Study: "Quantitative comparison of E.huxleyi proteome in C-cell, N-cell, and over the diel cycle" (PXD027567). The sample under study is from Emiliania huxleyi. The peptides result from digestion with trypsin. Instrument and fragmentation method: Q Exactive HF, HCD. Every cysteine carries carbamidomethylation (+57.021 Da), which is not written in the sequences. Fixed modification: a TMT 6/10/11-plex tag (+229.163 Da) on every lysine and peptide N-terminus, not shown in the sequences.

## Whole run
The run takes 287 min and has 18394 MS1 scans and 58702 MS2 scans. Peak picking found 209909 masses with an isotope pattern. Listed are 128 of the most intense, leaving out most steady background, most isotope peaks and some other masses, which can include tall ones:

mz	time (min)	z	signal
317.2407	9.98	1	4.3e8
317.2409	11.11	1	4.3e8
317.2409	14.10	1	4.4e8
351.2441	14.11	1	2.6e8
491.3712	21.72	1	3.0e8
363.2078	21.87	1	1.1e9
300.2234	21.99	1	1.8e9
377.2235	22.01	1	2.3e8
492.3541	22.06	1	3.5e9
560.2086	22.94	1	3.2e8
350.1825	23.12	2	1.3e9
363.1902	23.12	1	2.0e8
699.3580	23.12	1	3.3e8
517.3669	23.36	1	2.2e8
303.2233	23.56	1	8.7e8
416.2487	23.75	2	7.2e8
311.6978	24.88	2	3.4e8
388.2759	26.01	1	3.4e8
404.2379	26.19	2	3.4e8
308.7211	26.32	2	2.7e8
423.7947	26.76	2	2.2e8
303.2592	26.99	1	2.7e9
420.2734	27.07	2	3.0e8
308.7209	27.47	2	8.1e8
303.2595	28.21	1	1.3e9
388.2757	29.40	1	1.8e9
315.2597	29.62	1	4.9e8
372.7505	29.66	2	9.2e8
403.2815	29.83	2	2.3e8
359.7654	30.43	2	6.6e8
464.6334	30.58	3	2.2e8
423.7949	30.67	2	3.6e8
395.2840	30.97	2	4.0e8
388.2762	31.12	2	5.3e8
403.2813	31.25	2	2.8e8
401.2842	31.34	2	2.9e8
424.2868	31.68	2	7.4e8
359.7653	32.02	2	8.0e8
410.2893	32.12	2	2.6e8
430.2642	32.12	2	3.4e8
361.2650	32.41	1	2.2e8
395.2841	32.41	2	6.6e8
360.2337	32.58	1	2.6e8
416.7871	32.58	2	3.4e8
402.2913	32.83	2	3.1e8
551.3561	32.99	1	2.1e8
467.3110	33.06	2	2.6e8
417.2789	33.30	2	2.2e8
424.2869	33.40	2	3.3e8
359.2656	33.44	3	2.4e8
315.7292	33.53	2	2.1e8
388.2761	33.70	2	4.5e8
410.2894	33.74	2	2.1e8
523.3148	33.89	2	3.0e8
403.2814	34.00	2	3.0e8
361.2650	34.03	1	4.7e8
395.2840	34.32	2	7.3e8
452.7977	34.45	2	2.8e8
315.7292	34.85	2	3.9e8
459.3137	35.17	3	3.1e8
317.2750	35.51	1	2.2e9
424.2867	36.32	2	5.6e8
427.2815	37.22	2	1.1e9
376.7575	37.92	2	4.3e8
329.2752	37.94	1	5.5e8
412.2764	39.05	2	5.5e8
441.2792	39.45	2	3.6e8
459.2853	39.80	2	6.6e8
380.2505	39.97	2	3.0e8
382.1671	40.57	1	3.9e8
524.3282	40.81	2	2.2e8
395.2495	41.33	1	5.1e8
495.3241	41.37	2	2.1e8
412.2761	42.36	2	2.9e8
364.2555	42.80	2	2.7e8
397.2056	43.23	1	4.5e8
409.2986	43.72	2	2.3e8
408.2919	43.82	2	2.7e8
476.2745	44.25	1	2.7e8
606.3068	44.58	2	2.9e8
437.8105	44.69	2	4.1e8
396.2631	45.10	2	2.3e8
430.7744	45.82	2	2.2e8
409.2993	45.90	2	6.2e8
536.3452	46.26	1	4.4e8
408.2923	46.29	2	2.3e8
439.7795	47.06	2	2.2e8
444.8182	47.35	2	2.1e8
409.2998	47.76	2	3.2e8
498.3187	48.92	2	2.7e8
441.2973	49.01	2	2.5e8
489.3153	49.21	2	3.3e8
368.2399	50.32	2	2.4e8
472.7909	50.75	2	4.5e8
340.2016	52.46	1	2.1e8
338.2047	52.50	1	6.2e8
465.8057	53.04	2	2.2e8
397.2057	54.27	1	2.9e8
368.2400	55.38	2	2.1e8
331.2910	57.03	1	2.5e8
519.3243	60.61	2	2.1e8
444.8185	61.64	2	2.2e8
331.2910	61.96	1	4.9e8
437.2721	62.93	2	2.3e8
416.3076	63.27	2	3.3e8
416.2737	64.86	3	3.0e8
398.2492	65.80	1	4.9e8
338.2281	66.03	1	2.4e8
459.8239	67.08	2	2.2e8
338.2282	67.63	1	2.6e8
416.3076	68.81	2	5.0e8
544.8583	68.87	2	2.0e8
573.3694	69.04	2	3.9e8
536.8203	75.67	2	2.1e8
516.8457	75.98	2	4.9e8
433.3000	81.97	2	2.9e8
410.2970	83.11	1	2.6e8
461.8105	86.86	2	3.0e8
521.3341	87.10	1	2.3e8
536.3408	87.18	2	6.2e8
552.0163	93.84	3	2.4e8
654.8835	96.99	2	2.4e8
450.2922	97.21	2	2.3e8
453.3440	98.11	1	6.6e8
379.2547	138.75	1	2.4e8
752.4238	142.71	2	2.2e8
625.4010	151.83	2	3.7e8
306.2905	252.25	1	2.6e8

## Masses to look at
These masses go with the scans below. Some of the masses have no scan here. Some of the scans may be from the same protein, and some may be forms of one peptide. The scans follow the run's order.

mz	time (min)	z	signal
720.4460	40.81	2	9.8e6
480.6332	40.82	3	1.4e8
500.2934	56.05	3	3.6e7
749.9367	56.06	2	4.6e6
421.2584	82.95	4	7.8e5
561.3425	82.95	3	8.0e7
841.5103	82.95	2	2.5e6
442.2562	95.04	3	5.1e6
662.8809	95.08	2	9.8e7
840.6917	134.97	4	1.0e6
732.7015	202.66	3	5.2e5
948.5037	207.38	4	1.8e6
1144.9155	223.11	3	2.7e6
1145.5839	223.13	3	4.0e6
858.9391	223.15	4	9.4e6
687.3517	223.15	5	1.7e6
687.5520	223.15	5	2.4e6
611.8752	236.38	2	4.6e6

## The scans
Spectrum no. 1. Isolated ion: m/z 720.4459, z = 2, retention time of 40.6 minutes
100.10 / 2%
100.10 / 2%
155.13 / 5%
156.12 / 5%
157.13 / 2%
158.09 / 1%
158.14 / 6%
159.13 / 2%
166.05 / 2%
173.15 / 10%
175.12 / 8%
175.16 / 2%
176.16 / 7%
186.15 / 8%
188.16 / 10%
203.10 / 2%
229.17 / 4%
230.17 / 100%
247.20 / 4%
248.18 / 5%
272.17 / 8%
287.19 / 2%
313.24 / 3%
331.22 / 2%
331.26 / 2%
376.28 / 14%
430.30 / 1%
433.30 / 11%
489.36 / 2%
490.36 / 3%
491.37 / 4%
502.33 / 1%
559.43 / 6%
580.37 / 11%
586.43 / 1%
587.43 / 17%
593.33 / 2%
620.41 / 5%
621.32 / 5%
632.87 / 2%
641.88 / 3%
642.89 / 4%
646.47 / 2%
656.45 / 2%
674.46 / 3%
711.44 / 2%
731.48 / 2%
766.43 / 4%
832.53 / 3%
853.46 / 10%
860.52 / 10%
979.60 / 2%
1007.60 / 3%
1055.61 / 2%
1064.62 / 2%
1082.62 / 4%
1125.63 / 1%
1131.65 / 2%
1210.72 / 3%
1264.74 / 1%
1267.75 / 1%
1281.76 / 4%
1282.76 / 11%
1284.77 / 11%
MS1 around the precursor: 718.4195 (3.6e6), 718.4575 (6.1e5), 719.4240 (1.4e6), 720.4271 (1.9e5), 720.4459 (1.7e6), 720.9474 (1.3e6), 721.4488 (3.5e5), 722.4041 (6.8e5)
Marked peaks: y1 +K (376.28); y2 +G (433.30); y3 +F (580.37); y5 +GE (766.43); y6 +S (853.46); b1 +K (587.43); b2 +S (674.46); b3 +G (731.48); b4 +E (860.52); b5 +F (1007.60); b6 +G (1064.62); b2-H2O (656.45); a1 (559.43); a2 (646.47); a4 (832.53); a5 (979.60); precursor-H2O 2+ (711.44); whole tag (230.17)
Sequence: KSGEFGK 99%

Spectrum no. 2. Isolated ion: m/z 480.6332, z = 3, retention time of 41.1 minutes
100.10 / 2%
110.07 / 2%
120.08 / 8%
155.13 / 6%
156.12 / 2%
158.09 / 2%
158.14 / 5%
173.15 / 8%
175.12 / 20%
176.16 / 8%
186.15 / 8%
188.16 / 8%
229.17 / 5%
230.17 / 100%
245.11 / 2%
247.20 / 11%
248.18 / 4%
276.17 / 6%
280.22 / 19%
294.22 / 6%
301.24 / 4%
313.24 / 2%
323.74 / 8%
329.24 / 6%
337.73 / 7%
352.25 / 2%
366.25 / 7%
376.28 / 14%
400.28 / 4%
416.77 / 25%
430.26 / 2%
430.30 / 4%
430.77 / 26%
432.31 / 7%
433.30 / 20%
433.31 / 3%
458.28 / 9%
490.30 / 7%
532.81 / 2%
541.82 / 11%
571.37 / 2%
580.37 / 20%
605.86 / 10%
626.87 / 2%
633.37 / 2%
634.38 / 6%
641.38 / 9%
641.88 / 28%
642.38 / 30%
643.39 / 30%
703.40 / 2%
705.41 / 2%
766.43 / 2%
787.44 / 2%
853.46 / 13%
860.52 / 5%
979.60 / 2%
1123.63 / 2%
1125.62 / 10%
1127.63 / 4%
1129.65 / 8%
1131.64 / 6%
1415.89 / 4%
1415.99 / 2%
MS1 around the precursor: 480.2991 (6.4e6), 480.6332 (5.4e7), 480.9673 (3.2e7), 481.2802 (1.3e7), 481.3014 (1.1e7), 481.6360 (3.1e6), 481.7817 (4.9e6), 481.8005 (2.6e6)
Same neutral mass as scan 1, at another charge and at about the same time. The peaks in common include that scan's b4, y1, y2, y3, y5 and y6.
Marked peaks: y1 +K (376.28); y2 +G (433.30); y3 +F (580.37); y5 +GE (766.43); y6 +S (853.46); b1 2+ +K (294.22); b2 2+ +S (337.73); b3 2+ +G (366.25); b4 +E (860.52); b4 2+ (430.77); b6 2+ +FG (532.81); imm F (120.08); whole tag (230.17)
Sequence: KSGEFGK 99%

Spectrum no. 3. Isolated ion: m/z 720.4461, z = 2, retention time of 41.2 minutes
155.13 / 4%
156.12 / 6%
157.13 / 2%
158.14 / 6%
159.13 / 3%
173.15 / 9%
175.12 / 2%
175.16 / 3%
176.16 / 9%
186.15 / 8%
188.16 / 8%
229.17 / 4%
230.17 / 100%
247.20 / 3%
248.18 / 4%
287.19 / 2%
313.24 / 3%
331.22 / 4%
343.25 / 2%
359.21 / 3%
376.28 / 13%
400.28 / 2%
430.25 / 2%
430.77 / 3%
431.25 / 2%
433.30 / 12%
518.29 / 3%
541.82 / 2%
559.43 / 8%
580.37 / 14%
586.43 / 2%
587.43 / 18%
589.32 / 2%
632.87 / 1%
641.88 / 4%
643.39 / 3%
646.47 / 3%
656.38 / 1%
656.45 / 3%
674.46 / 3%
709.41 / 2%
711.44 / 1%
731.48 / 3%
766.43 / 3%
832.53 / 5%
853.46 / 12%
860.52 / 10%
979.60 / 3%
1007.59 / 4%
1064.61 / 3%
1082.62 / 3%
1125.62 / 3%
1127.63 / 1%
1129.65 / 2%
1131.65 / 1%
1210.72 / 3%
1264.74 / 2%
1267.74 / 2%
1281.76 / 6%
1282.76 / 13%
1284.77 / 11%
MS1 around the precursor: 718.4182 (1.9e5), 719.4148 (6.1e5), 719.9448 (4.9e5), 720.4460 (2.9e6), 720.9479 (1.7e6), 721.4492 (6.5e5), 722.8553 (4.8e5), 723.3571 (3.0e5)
The same neutral mass as scan 2, at another charge and at about the same time. The peaks in common include that scan's b4, b4 2+, y1, y2, y3, y5 and y6.
Marked peaks: y1 +K (376.28); y2 +G (433.30); y3 +F (580.37); y4 +E (709.41); y5 +G (766.43); y6 +S (853.46); b1 +K (587.43); b2 +S (674.46); b3 +G (731.48); b4 +E (860.52); b4 2+ (430.77); b5 +F (1007.59); b6 +G (1064.61); b2-H2O (656.45); a1 (559.43); a2 (646.47); a4 (832.53); a5 (979.60); precursor-H2O 2+ (711.44); whole tag (230.17)
Sequence: KSGEFGK 99%

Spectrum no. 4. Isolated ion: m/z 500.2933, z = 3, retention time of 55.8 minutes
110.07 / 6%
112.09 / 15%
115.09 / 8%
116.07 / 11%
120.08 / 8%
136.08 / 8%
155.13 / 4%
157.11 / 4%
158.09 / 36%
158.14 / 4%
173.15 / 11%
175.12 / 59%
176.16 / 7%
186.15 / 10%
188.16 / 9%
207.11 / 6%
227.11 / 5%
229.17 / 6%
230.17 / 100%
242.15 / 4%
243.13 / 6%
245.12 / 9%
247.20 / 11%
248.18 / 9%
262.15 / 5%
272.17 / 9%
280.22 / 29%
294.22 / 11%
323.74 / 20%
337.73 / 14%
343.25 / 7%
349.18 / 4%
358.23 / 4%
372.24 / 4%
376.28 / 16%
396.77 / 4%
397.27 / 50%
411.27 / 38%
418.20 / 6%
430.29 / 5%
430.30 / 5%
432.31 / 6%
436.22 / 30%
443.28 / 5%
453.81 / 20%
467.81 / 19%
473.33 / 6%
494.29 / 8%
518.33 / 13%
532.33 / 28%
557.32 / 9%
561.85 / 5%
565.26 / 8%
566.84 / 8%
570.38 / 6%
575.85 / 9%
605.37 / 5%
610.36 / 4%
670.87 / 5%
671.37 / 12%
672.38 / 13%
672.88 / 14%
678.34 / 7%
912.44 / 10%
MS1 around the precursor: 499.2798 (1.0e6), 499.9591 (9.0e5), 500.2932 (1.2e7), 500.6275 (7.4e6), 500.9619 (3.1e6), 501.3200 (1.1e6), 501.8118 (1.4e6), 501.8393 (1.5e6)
Marked peaks: y1 +R (175.12); y2 +S (262.15); y3 +S (349.18); y4 +S (436.22); y5 +E (565.26); y6 +L (678.34); y8 +SF (912.44); b1 2+ +K (294.22); b2 2+ +S (337.73); b3 2+ +F (411.27); b4 2+ +L (467.81); b5 2+ +E (532.33); b6 2+ +S (575.85); y1-H2O (157.11); y1-NH3 (158.09); y2-NH3 (245.12); y4-H2O (418.20); b6-H2O 2+ (566.84); b7-H2O 2+ (610.36); precursor-H2O 3+ (494.29); imm R-NH3 (112.09); imm F (120.08); whole tag (230.17)
Sequence: KSFLESSSR 99%

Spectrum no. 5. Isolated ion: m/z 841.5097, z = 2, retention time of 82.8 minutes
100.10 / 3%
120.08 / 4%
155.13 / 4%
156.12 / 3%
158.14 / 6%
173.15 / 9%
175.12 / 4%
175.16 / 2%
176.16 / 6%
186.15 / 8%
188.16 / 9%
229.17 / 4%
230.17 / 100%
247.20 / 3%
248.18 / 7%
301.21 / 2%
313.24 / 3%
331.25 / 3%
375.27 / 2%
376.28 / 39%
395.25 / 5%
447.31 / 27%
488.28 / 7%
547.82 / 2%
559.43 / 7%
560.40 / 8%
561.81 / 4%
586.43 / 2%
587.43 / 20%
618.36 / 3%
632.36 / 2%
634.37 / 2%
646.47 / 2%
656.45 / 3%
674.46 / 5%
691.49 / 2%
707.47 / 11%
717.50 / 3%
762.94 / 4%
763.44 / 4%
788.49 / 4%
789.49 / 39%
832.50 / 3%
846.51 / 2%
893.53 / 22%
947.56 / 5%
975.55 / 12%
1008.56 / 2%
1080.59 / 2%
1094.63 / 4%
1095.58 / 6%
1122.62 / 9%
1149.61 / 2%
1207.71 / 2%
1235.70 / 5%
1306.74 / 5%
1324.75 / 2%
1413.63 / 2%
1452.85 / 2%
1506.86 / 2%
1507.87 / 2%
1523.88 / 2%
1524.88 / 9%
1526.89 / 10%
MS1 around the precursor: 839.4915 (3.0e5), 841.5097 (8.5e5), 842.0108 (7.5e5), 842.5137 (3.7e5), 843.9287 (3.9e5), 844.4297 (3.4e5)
Marked peaks: y1 +K (376.28); y2 +A (447.31); y3 +L (560.40); y4 +F (707.47); y6 +GE (893.53); y7 +D (1008.56); y8 +S (1095.58); b1 +K (587.43); b2 +S (674.46); b3 +D (789.49); b4 +G (846.51); b5 +E (975.55); b5 2+ (488.28); b6 +F (1122.62); b6 2+ (561.81); b7 +L (1235.70); b7 2+ (618.36); b8 +A (1306.74); b2-H2O (656.45); a1 (559.43); a2 (646.47); a5 (947.56); a6 (1094.63); a7 (1207.71); precursor-H2O 2+ (832.50); imm F (120.08); whole tag (230.17)
Sequence: KSDGEFLAK 99%

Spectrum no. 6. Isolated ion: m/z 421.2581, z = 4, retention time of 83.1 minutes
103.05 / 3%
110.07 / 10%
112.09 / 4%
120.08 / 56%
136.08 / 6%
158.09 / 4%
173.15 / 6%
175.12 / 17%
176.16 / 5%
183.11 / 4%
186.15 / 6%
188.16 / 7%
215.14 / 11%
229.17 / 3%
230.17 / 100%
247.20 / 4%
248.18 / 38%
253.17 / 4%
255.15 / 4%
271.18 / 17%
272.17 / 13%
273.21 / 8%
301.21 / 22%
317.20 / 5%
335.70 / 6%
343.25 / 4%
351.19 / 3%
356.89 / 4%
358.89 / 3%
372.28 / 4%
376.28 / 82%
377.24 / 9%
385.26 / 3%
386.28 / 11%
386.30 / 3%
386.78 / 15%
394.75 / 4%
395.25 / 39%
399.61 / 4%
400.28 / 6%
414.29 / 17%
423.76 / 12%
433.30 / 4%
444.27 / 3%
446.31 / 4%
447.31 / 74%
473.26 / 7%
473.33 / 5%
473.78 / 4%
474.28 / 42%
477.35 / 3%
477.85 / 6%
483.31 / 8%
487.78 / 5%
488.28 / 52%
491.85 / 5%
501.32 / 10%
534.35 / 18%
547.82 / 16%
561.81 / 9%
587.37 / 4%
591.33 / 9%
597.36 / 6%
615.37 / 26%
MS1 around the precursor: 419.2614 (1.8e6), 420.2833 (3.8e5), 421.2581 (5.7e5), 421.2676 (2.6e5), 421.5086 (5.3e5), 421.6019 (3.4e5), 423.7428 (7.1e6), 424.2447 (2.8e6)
The same neutral mass as scan 5, in a different charge state and at about the same time. Shared peaks include scan 5's b5 2+, b6 2+, y1 and y2.
Marked peaks: y1 +K (376.28); y2 +A (447.31); b3 2+ +KSD (395.25); b4 2+ +G (423.76); b5 2+ +E (488.28); b6 2+ +F (561.81); imm F (120.08); whole tag (230.17)
Sequence: KSDGEFLAK 99%

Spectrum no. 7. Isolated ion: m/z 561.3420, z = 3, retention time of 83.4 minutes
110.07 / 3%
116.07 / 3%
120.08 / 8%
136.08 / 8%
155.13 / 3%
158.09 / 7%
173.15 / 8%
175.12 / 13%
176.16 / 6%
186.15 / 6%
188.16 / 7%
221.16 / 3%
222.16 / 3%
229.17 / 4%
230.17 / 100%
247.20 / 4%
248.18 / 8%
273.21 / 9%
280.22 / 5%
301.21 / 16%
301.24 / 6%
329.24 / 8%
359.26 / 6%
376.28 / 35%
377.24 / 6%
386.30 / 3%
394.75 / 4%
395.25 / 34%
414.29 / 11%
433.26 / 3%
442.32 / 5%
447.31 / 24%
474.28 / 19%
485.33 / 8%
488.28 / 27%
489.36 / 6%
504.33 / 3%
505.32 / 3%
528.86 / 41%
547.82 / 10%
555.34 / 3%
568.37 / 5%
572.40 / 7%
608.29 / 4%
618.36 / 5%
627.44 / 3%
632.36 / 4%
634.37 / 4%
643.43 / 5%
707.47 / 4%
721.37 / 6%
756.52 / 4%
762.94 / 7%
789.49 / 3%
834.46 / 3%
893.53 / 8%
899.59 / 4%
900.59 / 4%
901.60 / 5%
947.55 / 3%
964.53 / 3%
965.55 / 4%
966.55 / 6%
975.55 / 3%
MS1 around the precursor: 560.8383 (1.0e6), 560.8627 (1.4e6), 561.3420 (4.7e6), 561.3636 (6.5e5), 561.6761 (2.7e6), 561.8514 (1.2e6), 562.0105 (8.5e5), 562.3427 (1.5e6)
Same neutral mass as scan 5, at another charge. The peaks in common include that scan's b3, b5, b5 2+, b7 2+, y1, y2, y4 and y6.
Marked peaks: y1 +K (376.28); y2 +A (447.31); y4 +FL (707.47); y6 +GE (893.53); b3 +KSD (789.49); b3 2+ (395.25); b5 +GE (975.55); b5 2+ (488.28); b7 2+ +FL (618.36); a5 (947.55); precursor-H2O 3+ (555.34); imm F (120.08); whole tag (230.17)
Sequence: KSDGEFLAK 95%

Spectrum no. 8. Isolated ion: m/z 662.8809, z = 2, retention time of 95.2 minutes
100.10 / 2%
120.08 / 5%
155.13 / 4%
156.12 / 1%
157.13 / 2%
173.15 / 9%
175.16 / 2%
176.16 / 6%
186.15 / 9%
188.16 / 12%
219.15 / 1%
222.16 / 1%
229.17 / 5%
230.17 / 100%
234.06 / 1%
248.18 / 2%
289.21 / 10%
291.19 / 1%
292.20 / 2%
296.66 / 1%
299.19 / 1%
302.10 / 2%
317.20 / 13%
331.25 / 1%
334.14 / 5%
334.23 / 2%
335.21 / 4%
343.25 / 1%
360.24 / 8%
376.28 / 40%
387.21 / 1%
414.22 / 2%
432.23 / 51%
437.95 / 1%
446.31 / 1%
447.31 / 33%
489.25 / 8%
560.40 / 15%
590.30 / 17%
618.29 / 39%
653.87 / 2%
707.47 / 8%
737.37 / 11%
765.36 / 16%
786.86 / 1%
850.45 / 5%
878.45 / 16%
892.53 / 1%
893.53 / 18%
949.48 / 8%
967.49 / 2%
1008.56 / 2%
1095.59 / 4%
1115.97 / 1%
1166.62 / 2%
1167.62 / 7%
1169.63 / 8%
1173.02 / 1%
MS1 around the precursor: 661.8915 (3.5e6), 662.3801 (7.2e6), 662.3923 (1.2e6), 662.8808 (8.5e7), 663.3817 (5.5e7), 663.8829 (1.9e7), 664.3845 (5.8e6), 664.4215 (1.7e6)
Compared with scan 7, the neutral mass is about 357.26 Da lighter. The peaks in common include that scan's y1, y2, y4 and y6. Moved by the same mass: that scan's b3 to 432.23 (b2 here), b5 to 618.29 (b4 here).
Marked peaks: y1 +K (376.28); y2 +A (447.31); y3 +L (560.40); y4 +F (707.47); y6 +GE (893.53); y7 +D (1008.56); b1 +S (317.20); b2 +D (432.23); b3 +G (489.25); b4 +E (618.29); b5 +F (765.36); b6 +L (878.45); b7 +A (949.48); b2-H2O (414.22); a1 (289.21); a4 (590.30); a5 (737.37); a6 (850.45); precursor-H2O 2+ (653.87); internal DGE (302.10); internal GEF (334.14); imm F (120.08); whole tag (230.17)
Sequence: SDGEFLAK 99%

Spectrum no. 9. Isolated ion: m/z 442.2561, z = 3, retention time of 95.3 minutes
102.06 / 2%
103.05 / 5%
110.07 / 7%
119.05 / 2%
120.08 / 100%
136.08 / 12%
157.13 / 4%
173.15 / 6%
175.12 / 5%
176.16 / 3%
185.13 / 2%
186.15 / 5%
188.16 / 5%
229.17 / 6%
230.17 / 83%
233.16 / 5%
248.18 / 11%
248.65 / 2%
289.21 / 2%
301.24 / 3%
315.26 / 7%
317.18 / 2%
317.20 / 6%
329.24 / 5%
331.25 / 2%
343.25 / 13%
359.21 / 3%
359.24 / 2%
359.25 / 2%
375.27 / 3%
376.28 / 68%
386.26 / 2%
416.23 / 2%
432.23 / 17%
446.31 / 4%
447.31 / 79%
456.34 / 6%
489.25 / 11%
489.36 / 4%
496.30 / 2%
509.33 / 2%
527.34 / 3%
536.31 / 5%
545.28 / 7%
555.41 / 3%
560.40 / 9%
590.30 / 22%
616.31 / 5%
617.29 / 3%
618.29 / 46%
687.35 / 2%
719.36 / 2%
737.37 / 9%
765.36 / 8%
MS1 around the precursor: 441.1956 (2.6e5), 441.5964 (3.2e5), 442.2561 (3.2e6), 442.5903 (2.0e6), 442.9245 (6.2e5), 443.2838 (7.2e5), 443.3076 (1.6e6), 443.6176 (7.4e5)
The same neutral mass as scan 8, in a different charge state and at about the same time. The peaks in common include scan 8's b1, b2, b3, b4, b5, y1, y2 and y3.
Marked peaks: y1 +K (376.28); y2 +A (447.31); y3 +L (560.40); b1 +S (317.20); b2 +D (432.23); b3 +G (489.25); b4 +E (618.29); b5 +F (765.36); y1-NH3 (359.25); a1 (289.21); a4 (590.30); a5 (737.37); internal LA-CO (157.13); internal LA (185.13); imm E (102.06); imm F (120.08); whole tag (230.17)
Sequence: SDGEFLAK 99%

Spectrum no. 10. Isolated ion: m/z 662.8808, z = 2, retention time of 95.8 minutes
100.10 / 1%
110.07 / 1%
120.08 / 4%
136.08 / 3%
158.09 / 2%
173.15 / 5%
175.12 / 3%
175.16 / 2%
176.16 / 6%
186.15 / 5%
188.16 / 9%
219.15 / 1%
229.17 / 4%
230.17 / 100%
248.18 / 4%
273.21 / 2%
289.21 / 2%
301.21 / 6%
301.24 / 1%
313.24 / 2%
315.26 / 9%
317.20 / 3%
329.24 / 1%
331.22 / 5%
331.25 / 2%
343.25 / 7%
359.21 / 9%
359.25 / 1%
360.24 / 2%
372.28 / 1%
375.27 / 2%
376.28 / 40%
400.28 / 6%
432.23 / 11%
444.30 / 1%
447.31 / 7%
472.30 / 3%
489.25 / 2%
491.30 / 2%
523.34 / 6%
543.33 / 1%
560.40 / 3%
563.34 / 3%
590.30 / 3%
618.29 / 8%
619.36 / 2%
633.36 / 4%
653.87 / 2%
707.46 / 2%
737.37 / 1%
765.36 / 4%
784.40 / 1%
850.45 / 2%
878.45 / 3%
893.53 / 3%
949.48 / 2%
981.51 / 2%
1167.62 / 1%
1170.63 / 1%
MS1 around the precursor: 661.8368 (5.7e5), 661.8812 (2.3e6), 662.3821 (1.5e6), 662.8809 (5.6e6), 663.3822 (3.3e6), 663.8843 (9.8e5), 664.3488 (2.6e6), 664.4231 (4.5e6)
The same precursor as scan 8. Shared peaks include scan 8's b5, b6, b7, y1, y2, y3, y4 and y6.
Marked peaks: y1 +K (376.28); y2 +A (447.31); y3 +L (560.40); y4 +F (707.46); y6 +GE (893.53); b1 +S (317.20); b2 +D (432.23); b3 +G (489.25); b4 +E (618.29); b5 +F (765.36); b6 +L (878.45); b7 +A (949.48); y1-NH3 (359.25); a1 (289.21); a4 (590.30); a5 (737.37); a6 (850.45); precursor-H2O 2+ (653.87); imm F (120.08); whole tag (230.17)
Sequence: SDGEFLAK 99%

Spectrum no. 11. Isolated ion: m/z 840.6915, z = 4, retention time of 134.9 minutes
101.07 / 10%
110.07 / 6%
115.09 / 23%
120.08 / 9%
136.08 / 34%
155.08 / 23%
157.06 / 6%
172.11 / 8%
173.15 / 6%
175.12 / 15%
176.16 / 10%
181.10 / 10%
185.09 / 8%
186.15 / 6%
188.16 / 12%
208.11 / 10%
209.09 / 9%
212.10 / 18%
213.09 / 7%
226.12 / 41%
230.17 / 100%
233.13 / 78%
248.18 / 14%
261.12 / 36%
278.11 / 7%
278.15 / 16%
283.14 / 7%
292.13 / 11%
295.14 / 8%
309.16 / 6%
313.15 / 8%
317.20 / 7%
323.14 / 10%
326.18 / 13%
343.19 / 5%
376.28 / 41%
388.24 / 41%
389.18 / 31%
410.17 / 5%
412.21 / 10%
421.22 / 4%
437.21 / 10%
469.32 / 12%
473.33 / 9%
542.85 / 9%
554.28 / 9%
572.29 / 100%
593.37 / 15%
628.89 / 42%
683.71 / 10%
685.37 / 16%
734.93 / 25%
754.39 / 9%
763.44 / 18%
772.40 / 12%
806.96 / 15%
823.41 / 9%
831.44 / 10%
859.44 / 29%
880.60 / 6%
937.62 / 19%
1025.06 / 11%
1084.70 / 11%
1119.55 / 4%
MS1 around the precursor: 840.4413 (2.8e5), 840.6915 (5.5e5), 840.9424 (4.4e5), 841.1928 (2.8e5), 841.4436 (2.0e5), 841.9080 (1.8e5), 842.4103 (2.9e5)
Marked peaks: y1 +K (376.28); y3 +FK (880.60); y4 +G (937.62); y4 2+ (469.32); y5 +F (1084.70); y5 2+ (542.85); y6 2+ +T (593.37); y7 2+ +A (628.89); y9 2+ +PD (734.93); y10 2+ +G (763.44); y11 2+ +S (806.96); y16 2+ (1025.06); y16 3+ (683.71); b4-CH4SO (572.29); b5-CH4SO (685.37); b6-CH4SO (772.40); b7-CH4SO (859.44); b9-CH4SO (1119.55); internal PGG (212.10); internal QPG (283.14); internal PQS-H2O (295.14); internal PGGP (309.16); internal PQS (313.15); internal PYQ (389.18); internal PGGPQ (437.21); imm Q (101.07); imm F (120.08); imm Y (136.08); whole tag (230.17)
Sequence: GM[Oxidation]SDISSPYQPGGPQSGPDATFGFKK 85%

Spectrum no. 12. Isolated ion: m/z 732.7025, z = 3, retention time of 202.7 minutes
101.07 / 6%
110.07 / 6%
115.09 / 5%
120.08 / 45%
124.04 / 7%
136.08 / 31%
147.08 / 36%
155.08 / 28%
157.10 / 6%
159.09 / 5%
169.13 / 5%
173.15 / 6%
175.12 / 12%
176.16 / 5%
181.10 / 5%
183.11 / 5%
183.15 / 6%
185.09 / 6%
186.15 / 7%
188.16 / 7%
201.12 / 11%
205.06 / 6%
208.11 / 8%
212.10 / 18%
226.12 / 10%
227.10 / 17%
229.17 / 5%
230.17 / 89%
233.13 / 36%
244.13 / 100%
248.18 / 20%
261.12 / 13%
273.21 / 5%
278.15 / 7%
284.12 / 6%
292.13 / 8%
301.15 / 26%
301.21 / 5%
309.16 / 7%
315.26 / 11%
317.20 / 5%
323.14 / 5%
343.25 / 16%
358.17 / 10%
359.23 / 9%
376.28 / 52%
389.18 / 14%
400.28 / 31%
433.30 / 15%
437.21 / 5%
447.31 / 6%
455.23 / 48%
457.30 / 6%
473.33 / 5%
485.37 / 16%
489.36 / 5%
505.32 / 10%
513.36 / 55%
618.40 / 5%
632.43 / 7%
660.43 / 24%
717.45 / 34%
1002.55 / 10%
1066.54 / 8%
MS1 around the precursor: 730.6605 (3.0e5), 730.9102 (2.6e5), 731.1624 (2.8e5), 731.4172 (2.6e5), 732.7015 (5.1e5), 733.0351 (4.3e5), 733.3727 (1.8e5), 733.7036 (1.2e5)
Marked peaks: y1 +Q (147.08); y2 +P (244.13); y3 +G (301.15); y4 +G (358.17); y5 +P (455.23); b1 +I (343.25); b2 +G (400.28); b3 +I (513.36); b4 +F (660.43); b5 +G (717.45); b8 +M[Oxidation]SD (1066.54); y2-H2O (226.12); y2-NH3 (227.10); y3-NH3 (284.12); b8-CH4SO (1002.55); a1 (315.26); a3 (485.37); a4 (632.43); internal PG (155.08); internal SP-CO (157.10); internal IS-H2O (183.11); internal SP (185.09); internal IS (201.12); internal GM[Oxidation] (205.06); internal PGG (212.10); internal PY-CO (233.13); internal PY (261.12); internal YQ (292.13); internal PGGP (309.16); internal PYQ (389.18); imm Q (101.07); imm F (120.08); imm Y (136.08); whole tag (230.17)
Sequence: IGIFGM[Oxidation]SDISSPYQPGGPQ 99%

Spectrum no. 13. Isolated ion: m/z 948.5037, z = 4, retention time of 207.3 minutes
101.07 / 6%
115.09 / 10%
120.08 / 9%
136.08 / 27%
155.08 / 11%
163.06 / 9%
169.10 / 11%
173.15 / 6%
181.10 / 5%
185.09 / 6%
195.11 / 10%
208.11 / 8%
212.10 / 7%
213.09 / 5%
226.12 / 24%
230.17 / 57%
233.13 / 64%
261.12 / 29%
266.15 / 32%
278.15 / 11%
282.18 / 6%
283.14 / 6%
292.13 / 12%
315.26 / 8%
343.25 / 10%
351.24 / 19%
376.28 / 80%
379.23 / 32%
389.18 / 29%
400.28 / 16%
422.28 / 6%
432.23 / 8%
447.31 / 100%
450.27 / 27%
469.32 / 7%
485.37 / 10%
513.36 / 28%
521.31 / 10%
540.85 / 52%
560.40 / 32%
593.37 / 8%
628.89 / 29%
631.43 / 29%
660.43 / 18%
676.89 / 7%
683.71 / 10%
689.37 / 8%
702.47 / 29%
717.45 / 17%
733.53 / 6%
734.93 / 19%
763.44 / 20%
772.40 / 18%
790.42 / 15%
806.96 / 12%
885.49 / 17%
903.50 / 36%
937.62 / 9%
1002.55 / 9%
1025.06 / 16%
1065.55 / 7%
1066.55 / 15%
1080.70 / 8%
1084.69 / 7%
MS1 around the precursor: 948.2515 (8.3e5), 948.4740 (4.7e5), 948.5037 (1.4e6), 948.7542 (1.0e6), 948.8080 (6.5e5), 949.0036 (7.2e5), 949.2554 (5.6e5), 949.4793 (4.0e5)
Marked peaks: y1 +K (376.28); y2 +K (733.53); y4 +GF (937.62); y4 2+ (469.32); y5 +F (1084.69); y6 2+ +T (593.37); y7 2+ +A (628.89); y9 2+ +PD (734.93); y10 2+ +G (763.44); y11 2+ +S (806.96); y16 2+ (1025.06); y16 3+ (683.71); b1 +I (343.25); b2 +G (400.28); b3 +I (513.36); b4 +F (660.43); b5 +G (717.45); b8 +M[Oxidation]SD (1066.55); b8-CH4SO (1002.55); a1 (315.26); a3 (485.37); internal PGG (212.10); internal QPG (283.14); internal PYQ (389.18); imm Q (101.07); imm F (120.08); imm Y (136.08); whole tag (230.17)
Sequence: IGIFGM[Oxidation]SDISSPYQPGGPQSGPDATFGFKK via the M+1 peak 99%

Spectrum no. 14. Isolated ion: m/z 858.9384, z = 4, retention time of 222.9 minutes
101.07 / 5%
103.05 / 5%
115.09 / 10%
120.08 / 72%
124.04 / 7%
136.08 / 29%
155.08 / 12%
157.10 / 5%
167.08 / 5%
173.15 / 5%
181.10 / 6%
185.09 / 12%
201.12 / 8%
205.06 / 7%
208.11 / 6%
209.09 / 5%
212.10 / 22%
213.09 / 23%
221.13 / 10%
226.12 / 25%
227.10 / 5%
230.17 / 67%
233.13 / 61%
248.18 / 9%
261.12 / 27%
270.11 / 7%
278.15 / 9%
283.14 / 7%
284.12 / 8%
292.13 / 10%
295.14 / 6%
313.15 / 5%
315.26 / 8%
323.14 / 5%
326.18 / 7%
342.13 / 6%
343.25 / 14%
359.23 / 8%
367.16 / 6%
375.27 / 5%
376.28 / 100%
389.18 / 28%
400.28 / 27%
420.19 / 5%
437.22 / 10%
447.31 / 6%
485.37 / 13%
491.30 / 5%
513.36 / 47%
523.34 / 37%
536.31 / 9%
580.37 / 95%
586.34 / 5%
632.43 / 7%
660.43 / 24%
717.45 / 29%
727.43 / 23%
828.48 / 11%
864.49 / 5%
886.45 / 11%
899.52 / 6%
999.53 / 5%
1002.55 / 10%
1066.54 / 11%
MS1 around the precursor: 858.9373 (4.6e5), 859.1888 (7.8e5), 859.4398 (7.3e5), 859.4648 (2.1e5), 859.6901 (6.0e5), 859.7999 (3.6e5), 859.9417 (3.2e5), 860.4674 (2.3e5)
Against scan 12, this peptide measures about 1236.64 Da heavier. Recurring here: that scan's b1, b2, b3, b4, b5 and b8.
Marked peaks: y1 +K (376.28); y2 +F (523.34); y3 +G (580.37); y4 +F (727.43); y5 +T (828.48); y6 +A (899.52); b1 +I (343.25); b2 +G (400.28); b3 +I (513.36); b4 +F (660.43); b5 +G (717.45); b6 +M[Oxidation] (864.49); b8 +SD (1066.54); b8-CH4SO (1002.55); a1 (315.26); a3 (485.37); a4 (632.43); internal PG (155.08); internal SP-CO (157.10); internal SP-H2O (167.08); internal SP (185.09); internal IS (201.12); internal GM[Oxidation] (205.06); internal PGG (212.10); internal PD (213.09); internal QP (226.12); internal PY-CO (233.13); internal PY (261.12); internal GPD (270.11); internal QPG (283.14); internal PDA (284.12); internal YQ (292.13); internal PQS-H2O (295.14); internal PQS (313.15); internal PYQ (389.18); internal PGGPQ (437.22); imm Q (101.07); imm F (120.08); imm Y (136.08); whole tag (230.17)
Sequence: IGIFGM[Oxidation]SDISSPYQPGGPQSGPDATFGFK 90%

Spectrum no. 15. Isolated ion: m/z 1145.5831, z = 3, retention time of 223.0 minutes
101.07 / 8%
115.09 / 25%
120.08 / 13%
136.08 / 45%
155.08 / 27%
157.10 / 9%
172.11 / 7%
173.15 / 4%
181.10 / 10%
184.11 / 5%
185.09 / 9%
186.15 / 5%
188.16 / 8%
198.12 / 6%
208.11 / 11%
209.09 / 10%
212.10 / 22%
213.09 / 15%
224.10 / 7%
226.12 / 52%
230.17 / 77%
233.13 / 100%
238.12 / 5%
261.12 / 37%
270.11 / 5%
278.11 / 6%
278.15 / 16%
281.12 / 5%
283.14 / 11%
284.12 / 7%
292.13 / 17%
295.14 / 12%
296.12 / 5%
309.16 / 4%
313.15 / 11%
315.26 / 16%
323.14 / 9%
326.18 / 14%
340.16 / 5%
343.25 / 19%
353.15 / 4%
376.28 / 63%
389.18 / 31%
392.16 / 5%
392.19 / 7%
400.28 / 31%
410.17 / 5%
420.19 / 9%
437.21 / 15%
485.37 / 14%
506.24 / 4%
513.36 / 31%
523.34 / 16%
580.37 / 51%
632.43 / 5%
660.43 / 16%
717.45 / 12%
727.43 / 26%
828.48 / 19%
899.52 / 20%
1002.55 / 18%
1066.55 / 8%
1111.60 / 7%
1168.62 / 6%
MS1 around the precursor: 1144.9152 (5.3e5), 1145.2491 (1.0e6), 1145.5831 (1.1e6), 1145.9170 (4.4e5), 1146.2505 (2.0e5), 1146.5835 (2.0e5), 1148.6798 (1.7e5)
Marked peaks: y1 +K (376.28); y2 +F (523.34); y3 +G (580.37); y4 +F (727.43); y5 +T (828.48); y6 +A (899.52); y8 +PD (1111.60); y9 +G (1168.62); b1 +I (343.25); b2 +G (400.28); b3 +I (513.36); b4 +F (660.43); b5 +G (717.45); b8 +M[Oxidation]SD (1066.55); b8-CH4SO (1002.55); a1 (315.26); a3 (485.37); a4 (632.43); internal PGG (212.10); internal GPD (270.11); internal QPG (283.14); internal PDA (284.12); internal PQS-H2O (295.14); internal PGGP (309.16); internal PQS (313.15); internal QPGG (340.16); internal PYQ (389.18); internal PGGPQ (437.21); imm Q (101.07); imm F (120.08); imm Y (136.08); whole tag (230.17)
Sequence: IGIFGM[Oxidation]SDISSPYQPGGPQSGPDATFGFK via the M+2 peak 98%

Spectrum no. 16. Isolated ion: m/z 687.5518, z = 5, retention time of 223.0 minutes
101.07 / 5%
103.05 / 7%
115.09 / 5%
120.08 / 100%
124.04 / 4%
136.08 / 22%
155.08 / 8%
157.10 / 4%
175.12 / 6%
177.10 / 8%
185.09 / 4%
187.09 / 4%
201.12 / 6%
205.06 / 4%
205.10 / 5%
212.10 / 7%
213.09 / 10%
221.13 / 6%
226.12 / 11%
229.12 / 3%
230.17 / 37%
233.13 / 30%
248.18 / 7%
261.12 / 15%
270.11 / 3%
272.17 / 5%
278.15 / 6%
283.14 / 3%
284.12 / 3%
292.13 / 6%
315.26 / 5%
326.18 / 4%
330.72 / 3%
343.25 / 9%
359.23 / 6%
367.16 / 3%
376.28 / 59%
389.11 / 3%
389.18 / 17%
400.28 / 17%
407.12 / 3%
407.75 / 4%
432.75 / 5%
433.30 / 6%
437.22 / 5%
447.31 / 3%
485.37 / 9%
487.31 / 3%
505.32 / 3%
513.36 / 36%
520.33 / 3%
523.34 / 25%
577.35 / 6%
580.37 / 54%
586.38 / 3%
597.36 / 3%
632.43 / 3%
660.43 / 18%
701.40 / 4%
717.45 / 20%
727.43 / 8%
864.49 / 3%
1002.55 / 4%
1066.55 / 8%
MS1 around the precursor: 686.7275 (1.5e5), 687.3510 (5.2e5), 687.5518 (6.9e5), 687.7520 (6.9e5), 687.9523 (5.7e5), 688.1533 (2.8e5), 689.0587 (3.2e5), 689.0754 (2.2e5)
Marked peaks: y1 +K (376.28); y2 +F (523.34); y3 +G (580.37); y4 +F (727.43); b1 +I (343.25); b2 +G (400.28); b3 +I (513.36); b4 +F (660.43); b5 +G (717.45); b6 +M[Oxidation] (864.49); b8 +SD (1066.55); b8-CH4SO (1002.55); a1 (315.26); a3 (485.37); a4 (632.43); internal PG (155.08); internal SP-CO (157.10); internal FG-CO (177.10); internal SP (185.09); internal IS (201.12); internal GM[Oxidation] (205.06); internal FG (205.10); internal PGG (212.10); internal PD (213.09); internal QP (226.12); internal DI (229.12); internal PY-CO (233.13); internal PY (261.12); internal GPD (270.11); internal QPG (283.14); internal PDA (284.12); internal YQ (292.13); internal PYQ (389.18); internal GM[Oxidation]SD (407.12); internal PGGPQ (437.22); imm Q (101.07); imm F (120.08); imm Y (136.08); whole tag (230.17)
Sequence: IGIFGM[Oxidation]SDISSPYQPGGPQSGPDATFGFK via the M+1 peak 90%

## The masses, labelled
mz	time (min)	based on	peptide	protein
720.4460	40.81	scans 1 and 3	KSGEFGK	Uncharacterized protein (R1DS80)
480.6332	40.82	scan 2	KSGEFGK	Uncharacterized protein (R1DS80)
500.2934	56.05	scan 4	KSFLESSSR	Uncharacterized protein (R1DS80)
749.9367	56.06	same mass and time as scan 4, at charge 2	KSFLESSSR	Uncharacterized protein (R1DS80)
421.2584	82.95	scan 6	KSDGEFLAK	Uncharacterized protein (R1DS80)
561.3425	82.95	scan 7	KSDGEFLAK	Uncharacterized protein (R1DS80)
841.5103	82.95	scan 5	KSDGEFLAK	Uncharacterized protein (R1DS80)
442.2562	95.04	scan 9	SDGEFLAK	Uncharacterized protein (R1DS80)
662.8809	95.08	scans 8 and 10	SDGEFLAK	Uncharacterized protein (R1DS80)
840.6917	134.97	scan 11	GM[Oxidation]SDISSPYQPGGPQSGPDATFGFKK	Uncharacterized protein (R1DS80)
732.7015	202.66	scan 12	IGIFGM[Oxidation]SDISSPYQPGGPQ	Uncharacterized protein (R1DS80)
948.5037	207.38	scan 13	IGIFGM[Oxidation]SDISSPYQPGGPQSGPDATFGFKK via the M+1 peak	Uncharacterized protein (R1DS80)
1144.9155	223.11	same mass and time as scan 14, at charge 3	IGIFGM[Oxidation]SDISSPYQPGGPQSGPDATFGFK	Uncharacterized protein (R1DS80)
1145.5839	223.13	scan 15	IGIFGM[Oxidation]SDISSPYQPGGPQSGPDATFGFK via the M+2 peak	Uncharacterized protein (R1DS80)
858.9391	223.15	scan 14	IGIFGM[Oxidation]SDISSPYQPGGPQSGPDATFGFK	Uncharacterized protein (R1DS80)
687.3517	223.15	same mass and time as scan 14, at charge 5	IGIFGM[Oxidation]SDISSPYQPGGPQSGPDATFGFK	Uncharacterized protein (R1DS80)
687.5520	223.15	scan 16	IGIFGM[Oxidation]SDISSPYQPGGPQSGPDATFGFK via the M+1 peak	Uncharacterized protein (R1DS80)
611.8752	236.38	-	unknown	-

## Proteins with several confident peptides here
- Scans 1, 2, 3, 4, 5, 6, 7, 8, 9, 10, 11, 12, 13, 14, 15 and 16: 8 peptides of Uncharacterized protein (EMIHUDRAFT_437557, R1DS80). These scans cover residues 57-101 and 112-120 of its 240 residues.